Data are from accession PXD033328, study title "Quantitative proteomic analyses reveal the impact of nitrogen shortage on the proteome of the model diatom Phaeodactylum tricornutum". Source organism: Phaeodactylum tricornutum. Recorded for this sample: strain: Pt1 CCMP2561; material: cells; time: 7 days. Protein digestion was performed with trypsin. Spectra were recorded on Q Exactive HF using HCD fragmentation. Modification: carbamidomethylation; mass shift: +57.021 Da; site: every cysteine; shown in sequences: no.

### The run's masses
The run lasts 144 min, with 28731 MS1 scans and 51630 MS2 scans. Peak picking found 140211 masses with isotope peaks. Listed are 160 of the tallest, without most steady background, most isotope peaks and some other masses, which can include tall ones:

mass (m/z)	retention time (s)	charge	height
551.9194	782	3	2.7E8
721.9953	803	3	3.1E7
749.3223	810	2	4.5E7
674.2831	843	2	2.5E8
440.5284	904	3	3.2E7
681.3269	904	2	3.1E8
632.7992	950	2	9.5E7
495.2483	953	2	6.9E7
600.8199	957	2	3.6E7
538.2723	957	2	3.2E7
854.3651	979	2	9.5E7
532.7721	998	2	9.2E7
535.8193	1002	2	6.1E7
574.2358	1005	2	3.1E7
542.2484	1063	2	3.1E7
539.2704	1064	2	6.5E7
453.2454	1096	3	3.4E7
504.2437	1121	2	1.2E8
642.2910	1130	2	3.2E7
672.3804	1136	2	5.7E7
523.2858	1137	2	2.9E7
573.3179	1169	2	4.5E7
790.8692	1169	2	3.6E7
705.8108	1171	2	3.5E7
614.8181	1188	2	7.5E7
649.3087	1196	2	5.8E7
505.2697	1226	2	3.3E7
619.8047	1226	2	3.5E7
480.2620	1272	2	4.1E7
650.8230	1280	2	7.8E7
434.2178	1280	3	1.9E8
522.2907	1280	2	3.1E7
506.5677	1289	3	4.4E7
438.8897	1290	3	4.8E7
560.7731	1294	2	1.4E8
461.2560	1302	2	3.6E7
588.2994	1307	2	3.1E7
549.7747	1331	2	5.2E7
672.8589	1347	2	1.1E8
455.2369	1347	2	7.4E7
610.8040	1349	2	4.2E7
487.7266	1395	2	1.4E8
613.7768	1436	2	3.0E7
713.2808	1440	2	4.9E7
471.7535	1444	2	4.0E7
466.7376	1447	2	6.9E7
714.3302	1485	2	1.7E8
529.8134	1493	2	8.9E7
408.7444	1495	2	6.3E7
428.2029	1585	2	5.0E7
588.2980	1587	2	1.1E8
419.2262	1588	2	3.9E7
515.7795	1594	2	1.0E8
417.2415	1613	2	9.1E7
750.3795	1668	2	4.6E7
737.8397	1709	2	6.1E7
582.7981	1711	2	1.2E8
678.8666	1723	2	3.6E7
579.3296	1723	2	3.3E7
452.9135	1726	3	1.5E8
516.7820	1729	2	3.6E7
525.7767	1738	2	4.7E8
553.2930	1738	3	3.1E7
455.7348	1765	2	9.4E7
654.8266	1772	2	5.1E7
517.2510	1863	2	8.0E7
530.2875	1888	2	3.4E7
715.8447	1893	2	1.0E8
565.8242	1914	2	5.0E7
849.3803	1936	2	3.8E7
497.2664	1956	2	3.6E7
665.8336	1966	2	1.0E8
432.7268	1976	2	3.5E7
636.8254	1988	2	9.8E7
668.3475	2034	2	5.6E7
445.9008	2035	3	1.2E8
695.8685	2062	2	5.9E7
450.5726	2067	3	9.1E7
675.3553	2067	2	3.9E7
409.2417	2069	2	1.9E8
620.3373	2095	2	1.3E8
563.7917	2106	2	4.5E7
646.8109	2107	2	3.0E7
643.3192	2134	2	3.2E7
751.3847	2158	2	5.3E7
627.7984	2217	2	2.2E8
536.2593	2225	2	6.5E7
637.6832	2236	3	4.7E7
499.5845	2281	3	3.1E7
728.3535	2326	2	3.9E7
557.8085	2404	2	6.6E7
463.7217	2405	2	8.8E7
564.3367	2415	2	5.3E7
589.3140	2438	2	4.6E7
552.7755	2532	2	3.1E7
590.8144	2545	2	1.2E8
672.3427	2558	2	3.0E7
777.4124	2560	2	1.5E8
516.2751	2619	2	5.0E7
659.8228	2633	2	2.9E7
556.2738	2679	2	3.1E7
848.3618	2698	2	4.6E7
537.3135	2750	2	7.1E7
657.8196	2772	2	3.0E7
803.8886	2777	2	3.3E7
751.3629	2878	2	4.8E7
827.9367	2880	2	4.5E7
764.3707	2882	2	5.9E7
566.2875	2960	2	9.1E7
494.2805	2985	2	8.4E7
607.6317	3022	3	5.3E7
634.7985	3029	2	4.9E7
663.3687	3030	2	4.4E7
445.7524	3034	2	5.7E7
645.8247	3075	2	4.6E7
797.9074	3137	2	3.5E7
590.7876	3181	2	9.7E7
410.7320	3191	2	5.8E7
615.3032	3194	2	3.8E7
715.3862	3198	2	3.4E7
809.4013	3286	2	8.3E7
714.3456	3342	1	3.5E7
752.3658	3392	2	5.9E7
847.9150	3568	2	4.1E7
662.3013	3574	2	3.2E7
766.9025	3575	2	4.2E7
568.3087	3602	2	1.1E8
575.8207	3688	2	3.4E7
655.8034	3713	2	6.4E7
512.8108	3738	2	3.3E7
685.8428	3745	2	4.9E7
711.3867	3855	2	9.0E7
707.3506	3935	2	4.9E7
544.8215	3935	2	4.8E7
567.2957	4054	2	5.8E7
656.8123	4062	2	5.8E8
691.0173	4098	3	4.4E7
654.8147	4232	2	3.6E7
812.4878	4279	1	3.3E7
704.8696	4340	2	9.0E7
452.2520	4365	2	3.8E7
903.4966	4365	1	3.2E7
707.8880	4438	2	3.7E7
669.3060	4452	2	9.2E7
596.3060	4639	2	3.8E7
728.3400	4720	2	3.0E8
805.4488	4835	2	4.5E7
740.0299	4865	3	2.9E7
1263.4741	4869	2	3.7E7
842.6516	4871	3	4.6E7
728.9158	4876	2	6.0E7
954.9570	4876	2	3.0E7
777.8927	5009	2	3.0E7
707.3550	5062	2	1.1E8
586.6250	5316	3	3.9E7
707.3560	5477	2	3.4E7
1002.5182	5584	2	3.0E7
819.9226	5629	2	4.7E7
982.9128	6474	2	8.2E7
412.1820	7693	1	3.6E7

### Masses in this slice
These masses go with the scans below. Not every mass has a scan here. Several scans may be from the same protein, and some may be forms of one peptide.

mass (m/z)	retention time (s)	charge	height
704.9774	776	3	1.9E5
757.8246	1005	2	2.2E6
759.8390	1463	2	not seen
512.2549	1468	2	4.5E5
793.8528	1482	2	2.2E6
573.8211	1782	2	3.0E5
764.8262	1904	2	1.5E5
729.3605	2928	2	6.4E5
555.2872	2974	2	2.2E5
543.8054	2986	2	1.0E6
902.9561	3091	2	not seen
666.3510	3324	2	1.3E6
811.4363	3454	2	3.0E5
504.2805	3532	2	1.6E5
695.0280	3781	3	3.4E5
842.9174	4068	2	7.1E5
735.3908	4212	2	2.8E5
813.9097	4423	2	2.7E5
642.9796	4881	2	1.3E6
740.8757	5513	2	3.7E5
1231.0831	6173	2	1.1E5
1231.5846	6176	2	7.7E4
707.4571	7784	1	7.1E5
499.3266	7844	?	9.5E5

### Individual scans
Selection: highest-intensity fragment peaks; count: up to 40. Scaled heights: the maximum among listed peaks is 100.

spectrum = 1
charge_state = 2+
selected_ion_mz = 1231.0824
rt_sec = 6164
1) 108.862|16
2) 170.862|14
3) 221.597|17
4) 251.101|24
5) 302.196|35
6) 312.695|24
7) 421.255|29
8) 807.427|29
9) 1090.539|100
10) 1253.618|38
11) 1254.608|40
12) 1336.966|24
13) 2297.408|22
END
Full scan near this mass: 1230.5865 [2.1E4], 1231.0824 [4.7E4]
Peak annotations: 421.255 y3+ +VFR, 807.427 y7+, 1090.539 y10+ +GPE, 1253.618 y11+ +Y, 251.101 internal-SY
Best match: GISYVDTDENLYGPEGLTDVFR selected as M+1 (confidence 0.60)
Source protein: GST C-terminal domain-containing protein (PTTT1_LOCUS27428, A0A8J9X3B1), if the peptide is right

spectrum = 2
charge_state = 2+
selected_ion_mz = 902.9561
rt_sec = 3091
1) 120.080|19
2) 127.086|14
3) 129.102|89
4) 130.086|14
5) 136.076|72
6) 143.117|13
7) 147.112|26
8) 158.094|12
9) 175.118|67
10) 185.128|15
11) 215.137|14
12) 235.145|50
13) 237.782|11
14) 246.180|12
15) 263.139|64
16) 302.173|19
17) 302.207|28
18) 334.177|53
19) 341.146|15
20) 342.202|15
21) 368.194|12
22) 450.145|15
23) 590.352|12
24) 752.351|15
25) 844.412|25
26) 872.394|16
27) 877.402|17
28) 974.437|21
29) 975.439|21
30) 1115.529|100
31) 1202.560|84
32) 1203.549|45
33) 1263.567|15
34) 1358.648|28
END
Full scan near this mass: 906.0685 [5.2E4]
Peak annotations: no assignments
Best match: unknown

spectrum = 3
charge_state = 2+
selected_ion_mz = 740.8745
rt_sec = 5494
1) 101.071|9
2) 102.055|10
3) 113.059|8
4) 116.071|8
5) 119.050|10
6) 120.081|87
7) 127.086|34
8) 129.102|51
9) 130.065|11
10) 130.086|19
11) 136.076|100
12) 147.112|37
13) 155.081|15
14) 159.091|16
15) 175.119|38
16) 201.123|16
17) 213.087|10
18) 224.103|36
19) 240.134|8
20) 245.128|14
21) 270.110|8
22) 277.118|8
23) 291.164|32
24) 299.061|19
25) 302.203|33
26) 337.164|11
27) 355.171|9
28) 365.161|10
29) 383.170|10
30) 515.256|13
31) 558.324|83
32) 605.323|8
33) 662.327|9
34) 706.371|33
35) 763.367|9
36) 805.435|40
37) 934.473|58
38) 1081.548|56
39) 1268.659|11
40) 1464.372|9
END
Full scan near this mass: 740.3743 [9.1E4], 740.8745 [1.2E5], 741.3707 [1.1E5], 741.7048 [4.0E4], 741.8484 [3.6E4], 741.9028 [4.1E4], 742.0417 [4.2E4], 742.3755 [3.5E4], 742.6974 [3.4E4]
Peak annotations: no assignments
Best match: not identified

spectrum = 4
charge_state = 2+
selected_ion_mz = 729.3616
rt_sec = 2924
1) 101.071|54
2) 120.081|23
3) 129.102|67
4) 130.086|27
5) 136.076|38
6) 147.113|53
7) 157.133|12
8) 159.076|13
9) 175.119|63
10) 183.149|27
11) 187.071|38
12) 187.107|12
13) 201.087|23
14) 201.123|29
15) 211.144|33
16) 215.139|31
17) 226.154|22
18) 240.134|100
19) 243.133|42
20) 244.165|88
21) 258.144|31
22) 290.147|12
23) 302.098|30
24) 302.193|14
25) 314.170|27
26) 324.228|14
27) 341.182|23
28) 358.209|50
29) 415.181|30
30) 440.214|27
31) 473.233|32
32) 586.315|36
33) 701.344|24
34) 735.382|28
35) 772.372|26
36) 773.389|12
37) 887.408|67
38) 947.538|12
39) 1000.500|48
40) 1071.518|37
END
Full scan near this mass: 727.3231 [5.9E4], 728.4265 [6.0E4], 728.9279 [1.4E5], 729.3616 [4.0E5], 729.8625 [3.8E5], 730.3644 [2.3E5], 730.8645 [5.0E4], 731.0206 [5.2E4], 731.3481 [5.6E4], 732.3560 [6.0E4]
Peak annotations: 147.113 y1+ +K, 244.165 y2+ +P, 358.209 y3+ +N, 473.233 y4+ +D, 586.315 y5+ +I, 701.344 y6+ +D, 772.372 y7+ +A, 887.408 y8+ +D, 1000.500 y9+ +I, 1071.518 y10+ +A, 258.144 b3+ +GSL, 129.102 y1-H2O+, 130.086 y1-NH3+, 226.154 y2-H2O+, 341.182 y3-NH3+, 240.134 b3-H2O+, 440.214 b5-H2O+, 159.076 internal-DA-CO, 187.071 internal-DA, 201.087 internal-EA, 201.123 internal-SL, 215.139 internal-LE-CO, 243.133 internal-LE, 302.098 internal-DAD, 314.170 internal-LEA, 415.181 internal-IDAD
Best match: GSLEAIDADIDNPK (confidence 0.99)
Source protein: GST C-terminal domain-containing protein (PTTT1_LOCUS27428, A0A8J9X3B1)

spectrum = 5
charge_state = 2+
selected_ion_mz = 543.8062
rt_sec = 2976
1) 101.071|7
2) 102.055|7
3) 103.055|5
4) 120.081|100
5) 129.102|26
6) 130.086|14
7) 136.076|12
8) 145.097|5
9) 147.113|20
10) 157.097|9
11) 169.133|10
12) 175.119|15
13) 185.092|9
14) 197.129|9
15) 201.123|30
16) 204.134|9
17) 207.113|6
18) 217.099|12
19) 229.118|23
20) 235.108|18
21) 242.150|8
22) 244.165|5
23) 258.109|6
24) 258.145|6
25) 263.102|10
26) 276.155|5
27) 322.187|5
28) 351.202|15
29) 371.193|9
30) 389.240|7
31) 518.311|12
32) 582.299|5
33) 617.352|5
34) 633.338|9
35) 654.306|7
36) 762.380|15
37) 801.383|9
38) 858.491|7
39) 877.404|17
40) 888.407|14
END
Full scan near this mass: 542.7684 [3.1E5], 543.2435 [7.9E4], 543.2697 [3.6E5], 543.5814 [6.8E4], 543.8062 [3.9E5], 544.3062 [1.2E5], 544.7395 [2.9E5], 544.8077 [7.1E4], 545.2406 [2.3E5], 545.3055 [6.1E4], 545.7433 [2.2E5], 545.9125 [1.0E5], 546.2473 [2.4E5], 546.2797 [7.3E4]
Peak annotations: 147.113 y1+ +K, 276.155 y2+ +E, 389.240 y3+ +L, 617.352 y5+ +EV, 858.491 y7+ +LQ, 229.118 b2+ +VE, 129.102 y1-H2O+, 130.086 y1-NH3+, 258.145 y2-H2O+, 201.123 a2+, 371.193 internal-ELQ, 101.071 imm. Q, 102.055 imm. E
Best match: VELQEVLEK (confidence 0.99)
Source protein: V-type proton ATPase subunit a (PHATRDRAFT_28794, B7G3I2)
Apparently also in the isolation window: VPSFSTDFGK, charge 2, m/z 542.77; its peaks: 197.129 b2+, 204.134 y2+, 351.202 y3+, 654.306 y6+, 801.383 y7+, 888.407 y8+

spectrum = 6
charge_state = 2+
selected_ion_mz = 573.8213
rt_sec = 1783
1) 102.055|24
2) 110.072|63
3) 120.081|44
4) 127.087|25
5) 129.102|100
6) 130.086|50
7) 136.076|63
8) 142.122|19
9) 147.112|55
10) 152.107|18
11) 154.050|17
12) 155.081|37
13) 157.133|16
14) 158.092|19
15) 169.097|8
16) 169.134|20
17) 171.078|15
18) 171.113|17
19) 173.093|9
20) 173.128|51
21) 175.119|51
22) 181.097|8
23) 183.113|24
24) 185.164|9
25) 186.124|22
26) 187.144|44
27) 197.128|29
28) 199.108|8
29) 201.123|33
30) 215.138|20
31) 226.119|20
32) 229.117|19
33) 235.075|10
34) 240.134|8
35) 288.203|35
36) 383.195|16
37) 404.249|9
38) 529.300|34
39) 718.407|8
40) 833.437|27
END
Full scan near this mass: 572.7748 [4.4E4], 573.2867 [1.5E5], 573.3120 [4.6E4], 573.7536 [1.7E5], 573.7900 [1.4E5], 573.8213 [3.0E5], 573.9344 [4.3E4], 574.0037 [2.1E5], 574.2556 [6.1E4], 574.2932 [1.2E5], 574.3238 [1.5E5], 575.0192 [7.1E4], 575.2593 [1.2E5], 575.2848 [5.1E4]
Peak annotations: 147.112 y1+ +K, 404.249 y4+ +GTV, 718.407 y7+ +TNV, 833.437 y8+ +D, 215.138 b2+ +LT, 129.102 y1-H2O+, 130.086 y1-NH3+, 197.128 b2-H2O+, 187.144 a2+
Best match: LTVDTNVGTVK (confidence 0.90)
Source protein: protein-tyrosine sulfotransferase (PHATRDRAFT_42741, B7FPD3)

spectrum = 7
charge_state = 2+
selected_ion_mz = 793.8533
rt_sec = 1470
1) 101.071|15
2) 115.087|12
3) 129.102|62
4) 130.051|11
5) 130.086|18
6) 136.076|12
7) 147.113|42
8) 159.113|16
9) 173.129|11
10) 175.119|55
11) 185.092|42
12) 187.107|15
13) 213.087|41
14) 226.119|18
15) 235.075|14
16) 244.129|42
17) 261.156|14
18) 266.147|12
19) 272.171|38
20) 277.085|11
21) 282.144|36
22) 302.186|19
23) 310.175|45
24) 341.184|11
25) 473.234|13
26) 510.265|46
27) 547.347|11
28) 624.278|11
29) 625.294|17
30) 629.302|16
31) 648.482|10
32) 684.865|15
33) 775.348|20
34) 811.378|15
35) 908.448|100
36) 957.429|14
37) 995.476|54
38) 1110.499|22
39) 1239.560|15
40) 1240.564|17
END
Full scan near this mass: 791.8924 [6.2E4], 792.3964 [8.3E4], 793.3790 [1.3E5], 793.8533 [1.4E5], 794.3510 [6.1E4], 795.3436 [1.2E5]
Peak annotations: 175.119 y1+ +R, 510.265 y4+ +YTA, 625.294 y5+ +D, 908.448 y8+ +PSV, 995.476 y9+ +S, 1110.499 y10+ +D, 1239.560 y11+ +E, 173.129 a2+, 136.076 imm. Y, 1240.564 y11+ isotope
Best match: LSM(+15.99)EDSPSVDYTAR (confidence 0.99)
Source protein: Proteasome subunit alpha type (PHATRDRAFT_19004, B7FU90)

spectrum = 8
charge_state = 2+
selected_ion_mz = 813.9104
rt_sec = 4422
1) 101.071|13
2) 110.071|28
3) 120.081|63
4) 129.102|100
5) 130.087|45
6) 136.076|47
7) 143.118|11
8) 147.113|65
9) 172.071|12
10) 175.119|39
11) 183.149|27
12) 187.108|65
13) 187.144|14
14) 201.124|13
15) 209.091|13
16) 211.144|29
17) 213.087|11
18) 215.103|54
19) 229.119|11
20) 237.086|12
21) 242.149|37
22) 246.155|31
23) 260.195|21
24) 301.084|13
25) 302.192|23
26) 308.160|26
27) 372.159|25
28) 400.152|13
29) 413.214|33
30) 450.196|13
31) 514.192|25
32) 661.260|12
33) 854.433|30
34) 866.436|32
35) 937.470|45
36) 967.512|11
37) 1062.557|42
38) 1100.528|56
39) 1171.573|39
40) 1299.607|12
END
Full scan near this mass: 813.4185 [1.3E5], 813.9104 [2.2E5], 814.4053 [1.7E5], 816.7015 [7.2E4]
Peak annotations: 175.119 y1+ +R, 866.436 y7+, 937.470 y8+ +A, 1100.528 y9+ +Y, 1171.573 y10+ +A, 215.103 b2+ +DV, 187.108 a2+, 101.071 imm. Q, 136.076 imm. Y
Best match: DVLQAYAAQELYSR (confidence 0.99)
Source protein: NOT2/NOT3/NOT5 C-terminal domain-containing protein (PHATRDRAFT_43176, B7FQW3)

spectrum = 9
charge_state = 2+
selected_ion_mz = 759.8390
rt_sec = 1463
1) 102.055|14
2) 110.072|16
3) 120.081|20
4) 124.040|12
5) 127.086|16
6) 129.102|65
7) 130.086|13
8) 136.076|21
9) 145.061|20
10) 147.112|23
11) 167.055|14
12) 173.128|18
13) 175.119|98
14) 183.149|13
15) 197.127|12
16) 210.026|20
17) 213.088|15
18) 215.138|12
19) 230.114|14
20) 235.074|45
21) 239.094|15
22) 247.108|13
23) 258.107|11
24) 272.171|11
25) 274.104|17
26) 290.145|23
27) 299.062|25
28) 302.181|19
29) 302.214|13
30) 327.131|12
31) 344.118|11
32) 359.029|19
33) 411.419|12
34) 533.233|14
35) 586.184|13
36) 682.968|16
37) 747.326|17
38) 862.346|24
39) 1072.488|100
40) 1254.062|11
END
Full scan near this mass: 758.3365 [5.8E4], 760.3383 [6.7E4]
Peak annotations: 175.119 y1+ +R, 290.145 y2+ +D, 533.233 y4+ +QD, 747.326 y6+ +VD, 862.346 y7+ +D, 1072.488 y9+ +PI, 145.061 b2+ +SG, 274.104 b3+ +E, 327.131 b4-H2O+, 258.107 internal-GEA, 102.055 imm. E
Best match: SGEATPIDVDQDDR selected as M+1 (confidence 0.99)
Source protein: 2Fe-2S ferredoxin-type domain-containing protein (PHATRDRAFT_47716, B7G4M9)

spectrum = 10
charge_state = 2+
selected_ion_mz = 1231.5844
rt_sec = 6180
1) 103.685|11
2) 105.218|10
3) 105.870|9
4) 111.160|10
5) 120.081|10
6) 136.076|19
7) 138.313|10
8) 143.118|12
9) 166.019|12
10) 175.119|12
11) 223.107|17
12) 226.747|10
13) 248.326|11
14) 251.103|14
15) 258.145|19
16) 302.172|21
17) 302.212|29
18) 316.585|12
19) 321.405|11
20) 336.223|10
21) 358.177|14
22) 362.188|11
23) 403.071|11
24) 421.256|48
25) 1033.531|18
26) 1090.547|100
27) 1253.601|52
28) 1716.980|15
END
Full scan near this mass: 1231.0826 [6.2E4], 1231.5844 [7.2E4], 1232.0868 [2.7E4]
Peak annotations: 175.119 y1+ +R, 421.256 y3+ +VF, 1033.531 y9+, 1090.547 y10+ +G, 258.145 b3+ +GIS, 143.118 a2+, 223.107 internal-SY-CO, 251.103 internal-SY, 120.081 imm. F, 136.076 imm. Y
Best match: GISYVDTDENLYGPEGLTDVFR selected as M+2 (confidence 0.90)
Source protein: GST C-terminal domain-containing protein (PTTT1_LOCUS27428, A0A8J9X3B1)

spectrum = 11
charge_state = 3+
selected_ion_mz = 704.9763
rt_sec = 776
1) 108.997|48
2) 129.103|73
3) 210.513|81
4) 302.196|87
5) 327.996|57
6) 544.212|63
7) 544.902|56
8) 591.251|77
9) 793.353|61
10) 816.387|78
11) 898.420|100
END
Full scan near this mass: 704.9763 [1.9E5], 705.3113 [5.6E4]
Peak annotations: 591.251 y5+, 793.353 y7+ +TT, 898.420 b9+, 816.387 y8-CH4SO+
Best match: KNEDATPAAM(+15.99)TSSTTGPM(+15.99)DR (confidence 0.60)
Source protein: CAP-Gly domain-containing protein (PHATR_46726, B5Y3L1), if the peptide is right

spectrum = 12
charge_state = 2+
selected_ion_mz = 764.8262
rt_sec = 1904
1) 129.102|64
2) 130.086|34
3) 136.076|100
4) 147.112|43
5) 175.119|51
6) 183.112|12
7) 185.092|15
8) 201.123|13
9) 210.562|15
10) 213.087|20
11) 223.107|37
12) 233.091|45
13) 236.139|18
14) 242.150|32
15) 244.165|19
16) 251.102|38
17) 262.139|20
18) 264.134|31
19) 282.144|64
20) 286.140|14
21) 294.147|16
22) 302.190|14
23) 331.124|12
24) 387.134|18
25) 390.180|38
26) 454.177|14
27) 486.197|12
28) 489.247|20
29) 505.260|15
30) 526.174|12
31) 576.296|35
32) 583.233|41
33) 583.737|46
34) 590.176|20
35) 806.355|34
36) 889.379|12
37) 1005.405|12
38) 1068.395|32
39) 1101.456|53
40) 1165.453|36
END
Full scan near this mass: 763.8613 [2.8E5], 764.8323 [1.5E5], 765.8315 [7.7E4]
Peak annotations: 147.112 y1+ +K, 262.139 y2+ +D, 505.260 y5+ +GSV, 576.296 y6+ +A, 806.355 y8+ +DD, 1068.395 y10+ +DM(+15.99), 1165.453 y11+ +P, 583.233 y11++, 251.102 b2+ +YS, 129.102 y1-H2O+, 130.086 y1-NH3+, 233.091 b2-H2O+, 223.107 a2+, 183.112 internal-SL-H2O, 185.092 internal-PD-CO, 201.123 internal-SL, 213.087 internal-PD, 331.124 internal-DAGS, 590.176 internal-PDM(+15.99)DD, 136.076 imm. Y, 583.737 y11++ isotope
Best match: YSLPDM(+15.99)DDAGSVDK (confidence 0.99)
Source protein: V-type proton ATPase subunit a (PHATRDRAFT_28794, B7G3I2)

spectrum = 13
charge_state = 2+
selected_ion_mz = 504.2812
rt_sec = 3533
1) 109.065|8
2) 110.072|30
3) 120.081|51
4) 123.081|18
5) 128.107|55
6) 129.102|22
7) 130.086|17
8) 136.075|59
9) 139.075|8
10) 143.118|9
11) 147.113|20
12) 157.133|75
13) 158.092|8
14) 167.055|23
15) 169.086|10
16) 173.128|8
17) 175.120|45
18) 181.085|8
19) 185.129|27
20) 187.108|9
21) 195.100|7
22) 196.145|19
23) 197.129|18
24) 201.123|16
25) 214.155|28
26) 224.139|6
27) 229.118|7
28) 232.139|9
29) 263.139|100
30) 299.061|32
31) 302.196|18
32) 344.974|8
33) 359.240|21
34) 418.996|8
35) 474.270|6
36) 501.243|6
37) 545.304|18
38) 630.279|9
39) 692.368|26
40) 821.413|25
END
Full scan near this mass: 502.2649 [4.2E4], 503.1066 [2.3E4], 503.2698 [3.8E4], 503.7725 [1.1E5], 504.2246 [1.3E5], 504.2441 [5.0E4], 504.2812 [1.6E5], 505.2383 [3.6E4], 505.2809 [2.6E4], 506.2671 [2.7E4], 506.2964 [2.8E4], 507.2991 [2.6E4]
Peak annotations: 175.120 y1+ +R, 359.240 y3+ +AL, 474.270 y4+ +D, 545.304 y5+ +A, 692.368 y6+ +F, 821.413 y7+ +E, 185.129 b2+ +AI, 158.092 y1-NH3+, 157.133 a2+, 120.081 imm. F
Best match: AIEFADALR selected as M+2 (confidence 0.90)
Source protein: protein-tyrosine sulfotransferase (PHATRDRAFT_42741, B7FPD3)

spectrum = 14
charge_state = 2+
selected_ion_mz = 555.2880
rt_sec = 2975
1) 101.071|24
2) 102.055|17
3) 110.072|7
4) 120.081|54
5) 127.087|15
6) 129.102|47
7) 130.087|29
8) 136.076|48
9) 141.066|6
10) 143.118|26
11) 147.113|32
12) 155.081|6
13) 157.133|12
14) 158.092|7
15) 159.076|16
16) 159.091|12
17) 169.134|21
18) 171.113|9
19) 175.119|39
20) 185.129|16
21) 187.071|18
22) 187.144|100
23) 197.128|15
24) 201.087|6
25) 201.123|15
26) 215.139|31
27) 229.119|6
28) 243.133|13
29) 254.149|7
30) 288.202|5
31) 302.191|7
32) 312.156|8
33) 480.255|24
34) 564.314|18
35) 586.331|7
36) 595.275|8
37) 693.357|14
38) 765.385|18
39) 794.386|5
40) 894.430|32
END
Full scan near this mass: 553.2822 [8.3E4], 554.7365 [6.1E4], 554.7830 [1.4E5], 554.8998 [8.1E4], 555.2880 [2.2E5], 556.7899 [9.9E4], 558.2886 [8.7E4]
Peak annotations: 175.119 y1+ +R, 480.255 y4+ +ASF, 595.275 y5+ +D, 765.385 y7+ +GI, 894.430 y8+ +E, 215.139 b2+ +TL, 158.092 y1-NH3+, 197.128 b2-H2O+, 187.144 a2+, 141.066 internal-AS-H2O, 143.118 internal-GI-CO, 159.076 internal-AS, 171.113 internal-GI, 187.071 internal-EG, 201.123 internal-ID-CO, 229.119 internal-ID, 243.133 internal-LE, 102.055 imm. E, 120.081 imm. F
Best match: TLEGIDASFR selected as M+1 (confidence 0.99)
Source protein: CAP-Gly domain-containing protein (PHATR_46726, B5Y3L1)

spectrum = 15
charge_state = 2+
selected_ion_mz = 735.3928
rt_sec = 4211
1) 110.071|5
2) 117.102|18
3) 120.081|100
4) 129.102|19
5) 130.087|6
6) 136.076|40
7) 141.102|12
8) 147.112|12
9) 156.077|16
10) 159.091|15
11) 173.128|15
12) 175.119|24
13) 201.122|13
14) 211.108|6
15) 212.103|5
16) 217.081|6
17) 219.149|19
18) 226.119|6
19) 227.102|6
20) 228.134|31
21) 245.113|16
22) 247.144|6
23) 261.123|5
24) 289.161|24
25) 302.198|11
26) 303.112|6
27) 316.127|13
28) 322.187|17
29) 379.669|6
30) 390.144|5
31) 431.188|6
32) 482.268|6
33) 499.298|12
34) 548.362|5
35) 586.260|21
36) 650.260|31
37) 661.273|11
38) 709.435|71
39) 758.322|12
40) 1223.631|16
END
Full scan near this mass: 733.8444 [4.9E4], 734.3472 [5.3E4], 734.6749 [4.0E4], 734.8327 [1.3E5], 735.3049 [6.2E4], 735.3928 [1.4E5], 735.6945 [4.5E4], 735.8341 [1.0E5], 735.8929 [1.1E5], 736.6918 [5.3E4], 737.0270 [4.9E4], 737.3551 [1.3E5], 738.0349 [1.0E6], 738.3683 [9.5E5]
Peak annotations: 175.119 y1+ +R, 499.298 y4+ +PNL, 709.435 y6+ +PL, 1223.631 y11+, 247.144 b2+ +FV, 482.268 y4-NH3+, 219.149 a2+, 120.081 imm. F
Best match: FVGDDQVPLPNLR (confidence 0.90)
Source protein: Threonine synthase N-terminal domain-containing protein (PTTT1_LOCUS20348, A0A8J9SKX7)

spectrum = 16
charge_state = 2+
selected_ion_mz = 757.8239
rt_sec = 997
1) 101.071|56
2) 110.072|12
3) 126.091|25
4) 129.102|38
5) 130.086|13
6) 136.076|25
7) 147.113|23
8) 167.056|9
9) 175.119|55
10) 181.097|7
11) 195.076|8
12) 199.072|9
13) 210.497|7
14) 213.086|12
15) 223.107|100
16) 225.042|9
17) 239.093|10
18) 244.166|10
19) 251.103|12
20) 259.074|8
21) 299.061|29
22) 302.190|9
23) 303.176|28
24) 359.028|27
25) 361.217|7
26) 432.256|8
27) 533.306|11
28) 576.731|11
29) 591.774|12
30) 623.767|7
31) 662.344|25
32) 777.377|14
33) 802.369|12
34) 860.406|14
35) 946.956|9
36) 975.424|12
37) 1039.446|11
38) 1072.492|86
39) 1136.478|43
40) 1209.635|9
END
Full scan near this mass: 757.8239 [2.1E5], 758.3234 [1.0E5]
Peak annotations: 175.119 y1+ +R, 361.217 y3+ +SV, 432.256 y4+ +A, 533.306 y5+ +T, 662.344 y6+ +E, 777.377 y7+ +D, 1039.446 y9+ +DM(+15.99), 1136.478 y10+ +P, 251.103 b2+ +SY, 860.406 y8-CH4SO+, 1072.492 y10-CH4SO+, 623.767 y11-H2O++, 223.107 a2+, 101.071 imm. Q, 136.076 imm. Y
Best match: SYQPDM(+15.99)DETASVR (confidence 0.99)
Source protein: Proteasome subunit alpha type (PHATRDRAFT_19004, B7FU90)

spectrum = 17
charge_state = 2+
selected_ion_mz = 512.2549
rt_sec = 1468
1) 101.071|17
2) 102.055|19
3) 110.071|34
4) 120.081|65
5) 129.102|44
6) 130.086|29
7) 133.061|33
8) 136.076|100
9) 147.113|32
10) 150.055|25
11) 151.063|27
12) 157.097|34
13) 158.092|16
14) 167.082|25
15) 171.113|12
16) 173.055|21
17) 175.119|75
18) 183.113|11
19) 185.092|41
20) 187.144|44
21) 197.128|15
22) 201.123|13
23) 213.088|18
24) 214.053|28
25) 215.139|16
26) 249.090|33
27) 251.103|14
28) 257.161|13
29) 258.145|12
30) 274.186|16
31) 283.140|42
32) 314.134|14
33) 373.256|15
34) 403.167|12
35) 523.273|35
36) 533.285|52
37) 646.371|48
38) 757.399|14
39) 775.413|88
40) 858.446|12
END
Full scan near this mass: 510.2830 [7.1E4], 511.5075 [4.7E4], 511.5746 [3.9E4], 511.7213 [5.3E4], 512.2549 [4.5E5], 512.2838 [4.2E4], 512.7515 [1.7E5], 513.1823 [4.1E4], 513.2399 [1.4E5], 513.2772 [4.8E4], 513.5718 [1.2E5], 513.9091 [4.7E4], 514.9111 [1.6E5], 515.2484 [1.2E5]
Peak annotations: 175.119 y1+ +R, 274.186 y2+ +V, 373.256 y3+ +V, 533.285 y4+ +C, 646.371 y5+ +L, 775.413 y6+ +E, 249.090 b2+ +TM(+15.99), 158.092 y1-NH3+, 257.161 y2-NH3+, 757.399 y6-H2O+, 858.446 y7-CH4SO+, 185.092 b2-CH4SO+, 314.134 b3-CH4SO+, 403.167 internal-ELC, 102.055 imm. E
Best match: TM(+15.99)ELCVVR (confidence 0.90)
Source protein: Proteasome subunit alpha type (PHATRDRAFT_19004, B7FU90)

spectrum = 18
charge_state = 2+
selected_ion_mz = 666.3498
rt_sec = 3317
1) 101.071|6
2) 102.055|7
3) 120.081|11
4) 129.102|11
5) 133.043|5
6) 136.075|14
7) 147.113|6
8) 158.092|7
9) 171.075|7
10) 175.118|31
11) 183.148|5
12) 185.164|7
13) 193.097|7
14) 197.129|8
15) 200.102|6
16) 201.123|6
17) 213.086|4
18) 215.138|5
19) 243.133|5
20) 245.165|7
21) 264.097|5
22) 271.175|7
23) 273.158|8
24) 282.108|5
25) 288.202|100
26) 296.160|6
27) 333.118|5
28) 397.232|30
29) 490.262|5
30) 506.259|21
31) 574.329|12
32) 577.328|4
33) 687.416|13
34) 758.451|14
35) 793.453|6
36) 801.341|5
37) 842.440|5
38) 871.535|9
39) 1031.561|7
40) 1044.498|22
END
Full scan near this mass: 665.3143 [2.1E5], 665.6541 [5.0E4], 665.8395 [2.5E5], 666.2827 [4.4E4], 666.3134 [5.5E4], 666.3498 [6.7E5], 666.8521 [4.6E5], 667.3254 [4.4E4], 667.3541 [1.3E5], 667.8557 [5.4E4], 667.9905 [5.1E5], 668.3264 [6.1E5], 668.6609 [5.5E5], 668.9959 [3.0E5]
Peak annotations: no assignments
Best match: unknown

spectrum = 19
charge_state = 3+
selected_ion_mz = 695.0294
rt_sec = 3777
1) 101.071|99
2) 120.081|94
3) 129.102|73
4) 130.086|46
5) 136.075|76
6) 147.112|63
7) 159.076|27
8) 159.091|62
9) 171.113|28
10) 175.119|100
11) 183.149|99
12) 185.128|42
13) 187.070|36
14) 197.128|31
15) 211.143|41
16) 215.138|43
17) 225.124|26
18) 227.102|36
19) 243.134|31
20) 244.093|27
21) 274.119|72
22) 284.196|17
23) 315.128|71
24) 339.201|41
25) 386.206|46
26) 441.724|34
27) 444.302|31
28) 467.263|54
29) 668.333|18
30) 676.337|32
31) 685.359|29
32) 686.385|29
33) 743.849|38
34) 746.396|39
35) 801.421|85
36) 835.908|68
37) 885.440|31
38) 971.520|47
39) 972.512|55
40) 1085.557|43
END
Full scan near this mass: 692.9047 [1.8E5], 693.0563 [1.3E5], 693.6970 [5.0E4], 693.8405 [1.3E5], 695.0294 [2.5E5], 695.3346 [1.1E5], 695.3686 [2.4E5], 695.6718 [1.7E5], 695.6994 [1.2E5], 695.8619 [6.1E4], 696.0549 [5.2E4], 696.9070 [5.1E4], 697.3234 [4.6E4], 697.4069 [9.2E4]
Peak annotations: 147.112 y1+ +K, 746.396 y7+, 972.512 y9+ +PE, 685.359 b6+, 129.102 y1-H2O+, 130.086 y1-NH3+, 668.333 b6-NH3+, 101.071 imm. Q, 120.081 imm. F
Best match: FAPIQQPITDPESGNLVEK (confidence 0.60)
Source protein: V-type proton ATPase subunit a (PHATRDRAFT_28794, B7G3I2), if the peptide is right

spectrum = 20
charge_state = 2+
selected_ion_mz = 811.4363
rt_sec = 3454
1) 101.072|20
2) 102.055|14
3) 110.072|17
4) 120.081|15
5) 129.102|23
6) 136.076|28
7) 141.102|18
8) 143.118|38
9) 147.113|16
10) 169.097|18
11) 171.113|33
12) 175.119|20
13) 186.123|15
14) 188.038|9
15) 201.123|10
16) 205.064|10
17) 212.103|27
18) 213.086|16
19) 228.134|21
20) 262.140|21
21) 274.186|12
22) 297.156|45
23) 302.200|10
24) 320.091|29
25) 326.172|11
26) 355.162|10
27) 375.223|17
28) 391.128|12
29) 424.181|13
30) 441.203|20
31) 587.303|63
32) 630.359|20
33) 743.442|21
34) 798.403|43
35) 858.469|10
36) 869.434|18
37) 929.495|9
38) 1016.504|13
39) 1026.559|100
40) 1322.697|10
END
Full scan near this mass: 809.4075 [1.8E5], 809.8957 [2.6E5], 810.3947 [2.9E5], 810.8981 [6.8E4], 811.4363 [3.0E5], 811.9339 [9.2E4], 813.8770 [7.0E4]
Peak annotations: 175.119 y1+ +R, 274.186 y2+ +V, 630.359 y6+, 743.442 y7+ +I, 858.469 y8+ +D, 929.495 y9+ +A, 1026.559 y10+ +P, 1322.697 y13+ +PAQ, 171.113 b2+ +GL, 143.118 a2+, 228.134 internal-AGV, 297.156 internal-PAQ, 101.072 imm. Q, 102.055 imm. E
Best match: GLEPAQPADIAGVEVR (confidence 0.90)
Source protein: 2Fe-2S ferredoxin-type domain-containing protein (PHATRDRAFT_47716, B7G4M9)

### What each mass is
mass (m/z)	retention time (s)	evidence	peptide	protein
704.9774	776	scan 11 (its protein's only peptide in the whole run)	KNEDATPAAM(+15.99)TSSTTGPM(+15.99)DR (uncertain)	CAP-Gly domain-containing protein (B5Y3L1), if the peptide is right (rests on one peptide)
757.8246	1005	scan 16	SYQPDM(+15.99)DETASVR	Proteasome subunit alpha type (B7FU90)
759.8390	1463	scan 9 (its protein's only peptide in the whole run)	SGEATPIDVDQDDR selected as M+1	2Fe-2S ferredoxin-type domain-containing protein (B7G4M9) (rests on one peptide)
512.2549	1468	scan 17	TM(+15.99)ELCVVR	Proteasome subunit alpha type (B7FU90)
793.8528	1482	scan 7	LSM(+15.99)EDSPSVDYTAR	Proteasome subunit alpha type (B7FU90)
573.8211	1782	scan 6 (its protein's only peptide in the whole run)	LTVDTNVGTVK	protein-tyrosine sulfotransferase (B7FPD3) (rests on one peptide)
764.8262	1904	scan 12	YSLPDM(+15.99)DDAGSVDK	V-type proton ATPase subunit a (B7G3I2)
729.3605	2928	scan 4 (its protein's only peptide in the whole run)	GSLEAIDADIDNPK	GST C-terminal domain-containing protein (A0A8J9X3B1) (rests on one peptide)
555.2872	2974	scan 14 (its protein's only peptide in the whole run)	TLEGIDASFR selected as M+1	CAP-Gly domain-containing protein (B5Y3L1) (rests on one peptide)
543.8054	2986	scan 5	VELQEVLEK	V-type proton ATPase subunit a (B7G3I2)
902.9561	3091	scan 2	no label	-
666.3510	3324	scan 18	no label	-
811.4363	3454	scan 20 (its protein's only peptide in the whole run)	GLEPAQPADIAGVEVR	2Fe-2S ferredoxin-type domain-containing protein (B7G4M9) (rests on one peptide)
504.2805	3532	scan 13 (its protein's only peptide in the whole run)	AIEFADALR selected as M+2	protein-tyrosine sulfotransferase (B7FPD3) (rests on one peptide)
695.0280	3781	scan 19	FAPIQQPITDPESGNLVEK (uncertain)	V-type proton ATPase subunit a (B7G3I2), if the peptide is right
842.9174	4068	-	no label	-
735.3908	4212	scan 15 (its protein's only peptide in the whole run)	FVGDDQVPLPNLR	Threonine synthase N-terminal domain-containing protein (A0A8J9SKX7) (rests on one peptide)
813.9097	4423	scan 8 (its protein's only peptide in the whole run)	DVLQAYAAQELYSR	NOT2/NOT3/NOT5 C-terminal domain-containing protein (B7FQW3) (rests on one peptide)
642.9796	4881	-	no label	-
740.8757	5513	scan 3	no label	-
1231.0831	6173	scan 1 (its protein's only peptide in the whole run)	GISYVDTDENLYGPEGLTDVFR selected as M+1 (uncertain)	GST C-terminal domain-containing protein (A0A8J9X3B1), if the peptide is right (rests on one peptide)
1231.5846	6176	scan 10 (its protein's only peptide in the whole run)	GISYVDTDENLYGPEGLTDVFR selected as M+2	GST C-terminal domain-containing protein (A0A8J9X3B1) (rests on one peptide)
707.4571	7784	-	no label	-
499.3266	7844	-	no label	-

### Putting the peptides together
- Scans 4 and 10: 2 peptides of GST C-terminal domain-containing protein (PTTT1_LOCUS27428, A0A8J9X3B1). These scans cover residues 41-76 of its 258 residues. Scan 1 may belong here too.
- Scans 5 and 12: 2 peptides of V-type proton ATPase subunit a (PHATRDRAFT_28794, B7G3I2). These scans cover residues 142-150 and 246-259 of its 818 residues. Scan 19 may belong here too.
- Scans 6 and 13: 2 peptides of protein-tyrosine sulfotransferase (PHATRDRAFT_42741, B7FPD3). These scans cover residues 56-66 and 199-207 of its 742 residues.
- Scans 7, 16 and 17: 3 peptides of Proteasome subunit alpha type (PHATRDRAFT_19004, B7FU90). These scans cover residues 96-109, 180-192 and 208-215 of its 250 residues.
- Scans 9 and 20: 2 peptides of 2Fe-2S ferredoxin-type domain-containing protein (PHATRDRAFT_47716, B7G4M9). These scans cover residues 69-82 and 109-124 of its 304 residues.